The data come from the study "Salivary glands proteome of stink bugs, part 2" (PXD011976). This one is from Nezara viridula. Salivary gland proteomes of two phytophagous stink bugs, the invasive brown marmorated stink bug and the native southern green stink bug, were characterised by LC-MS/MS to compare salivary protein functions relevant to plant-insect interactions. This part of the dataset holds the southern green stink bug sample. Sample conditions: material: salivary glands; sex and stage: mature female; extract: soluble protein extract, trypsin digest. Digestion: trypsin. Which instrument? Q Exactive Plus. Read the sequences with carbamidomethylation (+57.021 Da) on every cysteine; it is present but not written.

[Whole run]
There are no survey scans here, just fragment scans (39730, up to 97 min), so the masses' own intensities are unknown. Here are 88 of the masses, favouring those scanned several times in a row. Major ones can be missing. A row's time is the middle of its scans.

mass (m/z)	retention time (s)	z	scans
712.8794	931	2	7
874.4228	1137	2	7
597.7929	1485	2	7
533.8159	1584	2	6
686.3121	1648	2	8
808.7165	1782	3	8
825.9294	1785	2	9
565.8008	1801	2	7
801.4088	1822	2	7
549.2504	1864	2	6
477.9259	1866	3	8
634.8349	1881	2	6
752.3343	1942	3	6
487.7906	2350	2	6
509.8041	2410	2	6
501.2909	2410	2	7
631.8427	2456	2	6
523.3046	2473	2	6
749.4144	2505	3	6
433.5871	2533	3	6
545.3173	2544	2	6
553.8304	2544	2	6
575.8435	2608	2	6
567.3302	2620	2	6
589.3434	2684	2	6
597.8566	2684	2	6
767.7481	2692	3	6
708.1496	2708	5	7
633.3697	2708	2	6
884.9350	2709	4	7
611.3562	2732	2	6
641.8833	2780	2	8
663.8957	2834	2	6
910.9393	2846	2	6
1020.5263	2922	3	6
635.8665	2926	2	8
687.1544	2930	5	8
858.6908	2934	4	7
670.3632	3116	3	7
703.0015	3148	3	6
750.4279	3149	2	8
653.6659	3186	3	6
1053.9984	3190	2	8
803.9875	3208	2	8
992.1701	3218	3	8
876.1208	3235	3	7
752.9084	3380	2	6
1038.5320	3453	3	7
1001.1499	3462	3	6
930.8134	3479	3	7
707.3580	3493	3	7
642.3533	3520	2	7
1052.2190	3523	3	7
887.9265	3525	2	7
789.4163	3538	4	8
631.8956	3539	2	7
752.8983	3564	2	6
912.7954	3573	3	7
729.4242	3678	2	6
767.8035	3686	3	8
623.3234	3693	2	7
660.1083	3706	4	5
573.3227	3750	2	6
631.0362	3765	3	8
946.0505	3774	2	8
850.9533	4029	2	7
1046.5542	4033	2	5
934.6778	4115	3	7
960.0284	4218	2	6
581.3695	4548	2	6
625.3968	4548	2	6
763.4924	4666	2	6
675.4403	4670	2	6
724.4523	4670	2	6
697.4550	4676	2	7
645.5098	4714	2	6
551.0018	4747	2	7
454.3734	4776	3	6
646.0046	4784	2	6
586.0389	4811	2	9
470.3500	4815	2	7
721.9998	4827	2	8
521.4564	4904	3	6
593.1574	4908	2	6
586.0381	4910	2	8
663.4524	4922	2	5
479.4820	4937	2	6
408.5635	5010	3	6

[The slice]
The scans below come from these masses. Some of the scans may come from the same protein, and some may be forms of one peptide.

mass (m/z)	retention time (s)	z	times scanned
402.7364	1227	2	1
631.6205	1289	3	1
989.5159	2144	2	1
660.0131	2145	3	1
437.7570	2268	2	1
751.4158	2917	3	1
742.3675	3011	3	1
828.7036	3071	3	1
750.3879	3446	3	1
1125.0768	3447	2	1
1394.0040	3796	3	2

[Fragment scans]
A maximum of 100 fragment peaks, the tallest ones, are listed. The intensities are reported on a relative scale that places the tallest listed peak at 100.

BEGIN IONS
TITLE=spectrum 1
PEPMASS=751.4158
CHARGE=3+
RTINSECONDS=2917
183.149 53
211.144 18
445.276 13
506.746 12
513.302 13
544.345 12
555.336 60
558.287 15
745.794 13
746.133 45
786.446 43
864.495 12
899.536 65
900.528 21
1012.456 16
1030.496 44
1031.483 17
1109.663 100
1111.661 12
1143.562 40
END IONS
Possible sequences:
1) VGDKLPSMDSLPILNQVQAVK - 0.90
Protein: Integrin alpha-PS1 (NEZAVI_LOCUS7006, A0A9P0H839)
Peaks accounted for:
183.15,internal LP-CO
211.14,internal LP
445.28,y4
506.75,b10-H2O++
513.30,b5
544.35,y5
555.34,y10++
786.45,y7
899.54,y8
1030.50,b10
1109.66,y10
1143.56,b11

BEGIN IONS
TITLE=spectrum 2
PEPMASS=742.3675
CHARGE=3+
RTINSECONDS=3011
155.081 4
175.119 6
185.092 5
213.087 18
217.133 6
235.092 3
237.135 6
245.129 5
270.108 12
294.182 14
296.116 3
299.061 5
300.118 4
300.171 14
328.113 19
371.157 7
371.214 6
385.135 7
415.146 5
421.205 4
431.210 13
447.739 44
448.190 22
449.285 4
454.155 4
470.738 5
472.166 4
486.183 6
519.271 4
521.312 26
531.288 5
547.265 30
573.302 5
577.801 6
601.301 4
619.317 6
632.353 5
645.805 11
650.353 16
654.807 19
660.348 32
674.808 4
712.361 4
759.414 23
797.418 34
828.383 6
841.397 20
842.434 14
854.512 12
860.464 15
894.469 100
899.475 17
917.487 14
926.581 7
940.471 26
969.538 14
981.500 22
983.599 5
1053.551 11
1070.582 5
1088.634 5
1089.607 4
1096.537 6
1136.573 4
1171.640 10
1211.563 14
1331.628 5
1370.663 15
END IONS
Possible sequences:
1) YFHVIVTGPDDSPFEGGLFK - 0.99
Protein: UBC core domain-containing protein (NEZAVI_LOCUS12345, A0A9P0HLS7)
Peaks accounted for:
155.08,internal GP
185.09,internal SP
213.09,internal PD
217.13,internal PF-CO
237.14,internal HV
245.13,internal PF
270.11,internal GPD
294.18,y2
300.12,internal DSP
328.11,internal PDD
371.16,internal TGPD
385.14,internal GPDD
415.15,internal PDDS
447.74,y8++
449.29,internal HVIV
519.27,a4
521.31,y5
547.27,b4
601.30,internal PFEGGL
632.35,a5
645.81,y12-H2O++
650.35,y6
654.81,y12++
660.35,b5
674.81,y13-NH3++
759.41,b6
797.42,y7
860.46,b7
894.47,y8
899.48,b8-H2O
917.49,b8
981.50,y9
1096.54,y10
1211.56,y11
1331.63,b12

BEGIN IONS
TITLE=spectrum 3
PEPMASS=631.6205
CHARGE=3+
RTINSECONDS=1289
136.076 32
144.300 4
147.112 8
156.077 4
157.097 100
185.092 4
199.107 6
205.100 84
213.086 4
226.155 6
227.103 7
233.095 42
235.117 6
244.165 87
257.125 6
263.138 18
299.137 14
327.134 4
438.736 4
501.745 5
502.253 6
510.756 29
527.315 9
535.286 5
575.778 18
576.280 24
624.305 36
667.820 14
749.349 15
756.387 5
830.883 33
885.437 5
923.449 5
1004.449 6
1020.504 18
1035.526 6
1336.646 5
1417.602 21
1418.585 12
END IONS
Possible sequences:
1) TMYYSPHQENDSPVPK - 0.99
Protein: Integrin alpha-PS1 (NEZAVI_LOCUS7006, A0A9P0H839)
Peaks accounted for:
136.08,Imm-Y
147.11,y1
157.10,internal SP-CO
185.09,internal SP
205.10,a2
226.16,y2-H2O
233.10,b2
235.12,internal PH
244.17,y2
299.14,internal YY-CO
327.13,internal YY
527.32,y5
575.78,y10++
576.28,y10++ M+1
624.31,y11++
667.82,y12++
749.35,y13++
756.39,y7
830.88,y14++
885.44,y8

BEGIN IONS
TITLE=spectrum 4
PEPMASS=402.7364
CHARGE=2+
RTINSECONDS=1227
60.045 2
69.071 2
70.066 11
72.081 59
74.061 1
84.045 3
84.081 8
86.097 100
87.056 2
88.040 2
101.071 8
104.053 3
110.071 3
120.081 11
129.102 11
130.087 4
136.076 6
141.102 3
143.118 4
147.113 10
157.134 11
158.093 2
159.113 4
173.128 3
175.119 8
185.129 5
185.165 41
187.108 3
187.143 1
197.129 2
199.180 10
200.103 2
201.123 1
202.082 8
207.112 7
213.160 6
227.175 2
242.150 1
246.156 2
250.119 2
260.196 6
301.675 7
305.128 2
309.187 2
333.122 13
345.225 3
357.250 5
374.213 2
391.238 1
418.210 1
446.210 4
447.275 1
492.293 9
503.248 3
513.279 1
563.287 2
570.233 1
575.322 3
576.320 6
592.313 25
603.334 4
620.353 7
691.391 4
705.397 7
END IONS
Possible sequences:
1) VISNMIK - 0.95
Protein: Ribosome biogenesis protein NSA2 homolog (NEZAVI_LOCUS2951, A0A9P0H3P4)
Peaks accounted for:
60.05,Imm-S
72.08,Imm-V
84.08,Imm-K-NH3
86.10,Imm-L/I
87.06,Imm-N
104.05,Imm-M
129.10,y1-H2O
130.09,y1-NH3
147.11,y1
173.13,internal IS-CO
185.17,a2
201.12,internal IS
202.08,internal SN
213.16,b2
260.20,y2
333.12,internal SNM
374.21,y3-NH3
391.24,y3
446.21,internal ISNM
592.31,y5
705.40,y6

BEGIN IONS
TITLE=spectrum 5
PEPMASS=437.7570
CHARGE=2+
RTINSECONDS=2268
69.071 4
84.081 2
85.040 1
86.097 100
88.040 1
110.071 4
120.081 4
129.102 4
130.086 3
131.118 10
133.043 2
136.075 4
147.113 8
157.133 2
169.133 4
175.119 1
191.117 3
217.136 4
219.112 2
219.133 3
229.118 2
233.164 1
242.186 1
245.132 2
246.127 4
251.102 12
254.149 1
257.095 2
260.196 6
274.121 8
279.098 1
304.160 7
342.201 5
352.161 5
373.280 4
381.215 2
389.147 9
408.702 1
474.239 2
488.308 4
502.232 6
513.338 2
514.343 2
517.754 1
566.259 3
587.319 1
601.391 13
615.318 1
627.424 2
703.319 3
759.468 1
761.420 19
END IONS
Possible sequences:
1) ICLDILK - 0.95
Protein: UBC core domain-containing protein (NEZAVI_LOCUS12345, A0A9P0HLS7)
Peaks accounted for:
84.08,Imm-K-NH3
86.10,Imm-L/I
88.04,Imm-D
129.10,y1-H2O
130.09,y1-NH3
133.04,Imm-C(cam)
147.11,y1
229.12,internal LD
242.19,y2-H2O
246.13,a2
260.20,y2
274.12,b2
342.20,internal LDI
373.28,y3
381.22,y6++
389.15,internal CLD
474.24,a4
488.31,y4
502.23,b4
587.32,a5
601.39,y5
615.32,b5
761.42,y6

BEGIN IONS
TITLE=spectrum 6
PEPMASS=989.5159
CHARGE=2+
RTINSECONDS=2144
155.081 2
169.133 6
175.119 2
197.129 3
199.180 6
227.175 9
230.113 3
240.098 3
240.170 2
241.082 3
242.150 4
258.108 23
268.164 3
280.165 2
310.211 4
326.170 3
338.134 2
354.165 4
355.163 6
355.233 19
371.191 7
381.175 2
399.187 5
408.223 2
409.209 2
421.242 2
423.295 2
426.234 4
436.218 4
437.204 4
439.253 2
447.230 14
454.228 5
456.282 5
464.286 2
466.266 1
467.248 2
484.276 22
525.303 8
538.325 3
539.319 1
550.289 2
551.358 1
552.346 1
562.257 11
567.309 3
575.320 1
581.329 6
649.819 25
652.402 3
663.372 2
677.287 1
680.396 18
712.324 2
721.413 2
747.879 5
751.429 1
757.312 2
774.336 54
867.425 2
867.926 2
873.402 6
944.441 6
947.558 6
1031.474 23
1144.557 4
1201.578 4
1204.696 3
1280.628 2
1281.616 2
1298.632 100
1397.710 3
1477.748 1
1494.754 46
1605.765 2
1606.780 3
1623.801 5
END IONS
Possible sequences:
1) LLQEPVPGISAVPDDSNAR - 0.99
Protein: UBC core domain-containing protein (NEZAVI_LOCUS12345, A0A9P0HLS7)
Peaks accounted for:
155.08,internal PG
169.13,internal PV-CO
175.12,y1
197.13,internal PV
199.18,a2
227.18,b2
230.11,internal QE-CO
240.10,internal QE-H2O
242.15,internal LQ
258.11,internal QE
268.16,internal PGI
326.17,internal EPV
355.16,internal QEP
355.23,b3
371.19,internal LQE
426.23,internal PGISA
447.23,y4
454.23,internal QEPV
456.28,a4
464.29,internal PVPGI
466.27,b4-H2O
467.25,b4-NH3
484.28,b4
525.30,internal PGISAV
562.26,y5
581.33,b5
649.82,y13++
652.40,a6
663.37,b6-NH3
677.29,y6
680.40,b6
747.88,y15++
757.31,y7-NH3
774.34,y7
867.43,y17-H2O++
867.93,y17-H2O++ M+1
873.40,y8
944.44,y9
947.56,b9
1031.47,y10
1144.56,y11
1201.58,y12
1204.70,b12
1280.63,y13-H2O
1281.62,y13-NH3
1298.63,y13
1397.71,y14
1494.75,y15
1606.78,y16-NH3
1623.80,y16

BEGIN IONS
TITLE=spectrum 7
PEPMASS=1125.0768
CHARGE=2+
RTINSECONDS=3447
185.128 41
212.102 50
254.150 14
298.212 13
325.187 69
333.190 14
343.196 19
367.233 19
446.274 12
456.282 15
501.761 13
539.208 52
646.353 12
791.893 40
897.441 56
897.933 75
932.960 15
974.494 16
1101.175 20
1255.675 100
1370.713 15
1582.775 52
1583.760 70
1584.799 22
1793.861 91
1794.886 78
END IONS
Possible sequences:
1) ALLSAPNPDDPLANDVAELWK - 0.99
Protein: UBC core domain-containing protein (NEZAVI_LOCUS12345, A0A9P0HLS7)
Peaks accounted for:
185.13,b2
212.10,internal PN
298.21,b3
333.19,y2
367.23,b4-H2O
446.27,y3
456.28,b5
539.21,internal PNPDD
646.35,y5
791.89,y14++
897.44,y16++
932.96,y17++
974.49,y8
1255.68,y11
1370.71,y12
1582.78,y14
1793.86,y16

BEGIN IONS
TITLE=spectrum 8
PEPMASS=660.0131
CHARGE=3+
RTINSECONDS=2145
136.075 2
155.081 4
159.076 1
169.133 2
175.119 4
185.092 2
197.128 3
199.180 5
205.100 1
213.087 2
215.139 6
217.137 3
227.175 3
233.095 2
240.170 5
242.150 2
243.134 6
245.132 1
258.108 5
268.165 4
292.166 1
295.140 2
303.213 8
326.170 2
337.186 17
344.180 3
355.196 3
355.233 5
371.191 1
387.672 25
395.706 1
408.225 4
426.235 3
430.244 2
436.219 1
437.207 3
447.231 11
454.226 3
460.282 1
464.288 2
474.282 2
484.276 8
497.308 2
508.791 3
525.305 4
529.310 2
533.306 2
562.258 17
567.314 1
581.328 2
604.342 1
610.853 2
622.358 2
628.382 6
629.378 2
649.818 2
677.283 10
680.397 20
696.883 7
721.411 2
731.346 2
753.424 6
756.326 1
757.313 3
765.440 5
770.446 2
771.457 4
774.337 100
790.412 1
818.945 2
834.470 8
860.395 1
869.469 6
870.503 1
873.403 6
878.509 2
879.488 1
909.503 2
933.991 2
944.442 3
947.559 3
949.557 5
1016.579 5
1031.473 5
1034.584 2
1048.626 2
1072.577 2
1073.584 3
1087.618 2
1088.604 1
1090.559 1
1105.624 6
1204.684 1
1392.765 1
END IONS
The same neutral mass as scan 6, in a different charge state and at about the same time. The peaks in common include scan 6's y4, y5, y6, y7, y8, y9, y10 and y13++.
Possible sequences:
1) LLQEPVPGISAVPDDSNAR - 0.99
Protein: UBC core domain-containing protein (NEZAVI_LOCUS12345, A0A9P0HLS7)
Peaks accounted for:
155.08,internal PG
159.08,internal SA
169.13,internal PV-CO
175.12,y1
185.09,internal PD-CO
197.13,internal PV
199.18,a2
213.09,internal PD
227.18,b2
242.15,internal LQ
258.11,internal QE
268.17,internal PGI
326.17,internal EPV
355.20,internal PGIS
355.23,b3
371.19,internal LQE
387.67,y7++
426.24,internal PGISA
437.21,y8++
447.23,y4
454.23,internal QEPV
464.29,internal PVPGI
484.28,b4
525.31,internal PGISAV
562.26,y5
581.33,b5
649.82,y13++
677.28,y6
680.40,b6
756.33,y7-H2O
757.31,y7-NH3
774.34,y7
834.47,b8
873.40,y8
944.44,y9
947.56,b9
1016.58,b10-H2O
1031.47,y10
1034.58,b10
1087.62,b11-H2O
1088.60,b11-NH3
1105.62,b11
1204.68,b12

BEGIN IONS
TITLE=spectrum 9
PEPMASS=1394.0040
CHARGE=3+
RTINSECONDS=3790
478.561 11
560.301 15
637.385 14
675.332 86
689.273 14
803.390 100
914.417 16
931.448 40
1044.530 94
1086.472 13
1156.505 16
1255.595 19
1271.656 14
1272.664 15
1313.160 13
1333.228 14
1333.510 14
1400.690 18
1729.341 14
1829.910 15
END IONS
Possible sequences: no peptide assigned

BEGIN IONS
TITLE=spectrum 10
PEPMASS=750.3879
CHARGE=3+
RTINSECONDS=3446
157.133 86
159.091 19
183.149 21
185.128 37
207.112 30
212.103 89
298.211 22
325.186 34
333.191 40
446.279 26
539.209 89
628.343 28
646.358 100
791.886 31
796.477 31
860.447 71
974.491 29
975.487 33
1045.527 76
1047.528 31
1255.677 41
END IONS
Same neutral mass as scan 7, at another charge and at about the same time. Shared peaks include scan 7's b2, b3, y2, y3, y5, y8, y11 and y14++.
Possible sequences:
1) ALLSAPNPDDPLANDVAELWK - 0.99
Protein: UBC core domain-containing protein (NEZAVI_LOCUS12345, A0A9P0HLS7)
Peaks accounted for:
157.13,a2
159.09,Imm-W
185.13,b2
212.10,internal PN
298.21,b3
333.19,y2
446.28,y3
539.21,internal PNPDD
646.36,y5
791.89,y14++
860.45,y7
974.49,y8
975.49,y8 M+1
1045.53,y9
1255.68,y11

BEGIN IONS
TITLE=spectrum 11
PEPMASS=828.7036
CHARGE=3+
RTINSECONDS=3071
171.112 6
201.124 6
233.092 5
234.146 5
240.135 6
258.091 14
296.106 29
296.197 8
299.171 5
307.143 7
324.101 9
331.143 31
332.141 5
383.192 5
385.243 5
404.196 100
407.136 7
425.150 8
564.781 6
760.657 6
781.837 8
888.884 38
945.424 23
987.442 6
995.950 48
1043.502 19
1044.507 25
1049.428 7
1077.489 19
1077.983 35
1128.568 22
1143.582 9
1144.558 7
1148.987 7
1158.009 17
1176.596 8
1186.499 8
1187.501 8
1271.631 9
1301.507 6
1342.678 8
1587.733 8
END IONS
Possible sequences:
1) GLCYTLSQFLDHDNTWEPCK - 0.99
Protein: Integrin alpha-PS1 (NEZAVI_LOCUS7006, A0A9P0H839)
Peaks accounted for:
171.11,b2
201.12,internal LS
258.09,internal PC
296.11,internal CY-CO
307.14,y2
324.10,internal CY
331.14,b3
404.20,y3
407.14,internal CYT-H2O
425.15,internal CYT
888.88,y14++
945.42,y15++
987.44,y16-NH3++
995.95,y16++
1049.43,y8
1077.49,y17++
1077.98,y17++ M+1
1148.99,y18-NH3++
1186.50,y9
1187.50,y9 M+1
1301.51,y10

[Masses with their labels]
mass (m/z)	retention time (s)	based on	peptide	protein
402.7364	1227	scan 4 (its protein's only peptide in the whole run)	VISNMIK	Ribosome biogenesis protein NSA2 homolog (A0A9P0H3P4) (rests on one peptide)
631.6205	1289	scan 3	TMYYSPHQENDSPVPK	Integrin alpha-PS1 (A0A9P0H839)
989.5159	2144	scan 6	LLQEPVPGISAVPDDSNAR	UBC core domain-containing protein (A0A9P0HLS7)
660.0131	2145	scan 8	LLQEPVPGISAVPDDSNAR	UBC core domain-containing protein (A0A9P0HLS7)
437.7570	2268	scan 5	ICLDILK	UBC core domain-containing protein (A0A9P0HLS7)
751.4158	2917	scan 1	VGDKLPSMDSLPILNQVQAVK	Integrin alpha-PS1 (A0A9P0H839)
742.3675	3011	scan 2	YFHVIVTGPDDSPFEGGLFK	UBC core domain-containing protein (A0A9P0HLS7)
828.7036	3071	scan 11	GLCYTLSQFLDHDNTWEPCK	Integrin alpha-PS1 (A0A9P0H839)
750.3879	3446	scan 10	ALLSAPNPDDPLANDVAELWK	UBC core domain-containing protein (A0A9P0HLS7)
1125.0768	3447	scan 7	ALLSAPNPDDPLANDVAELWK	UBC core domain-containing protein (A0A9P0HLS7)
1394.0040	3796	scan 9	not assigned	-

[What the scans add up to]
- Scans 1, 3 and 11: 3 peptides of Integrin alpha-PS1 (NEZAVI_LOCUS7006, A0A9P0H839). These scans cover residues 160-179, 235-250 and 604-624 of its 1073 residues.
- Scans 2, 5, 6, 7, 8 and 10: 4 peptides of UBC core domain-containing protein (NEZAVI_LOCUS12345, A0A9P0HLS7). These scans cover residues 15-53, 86-92 and 110-130 of its 151 residues.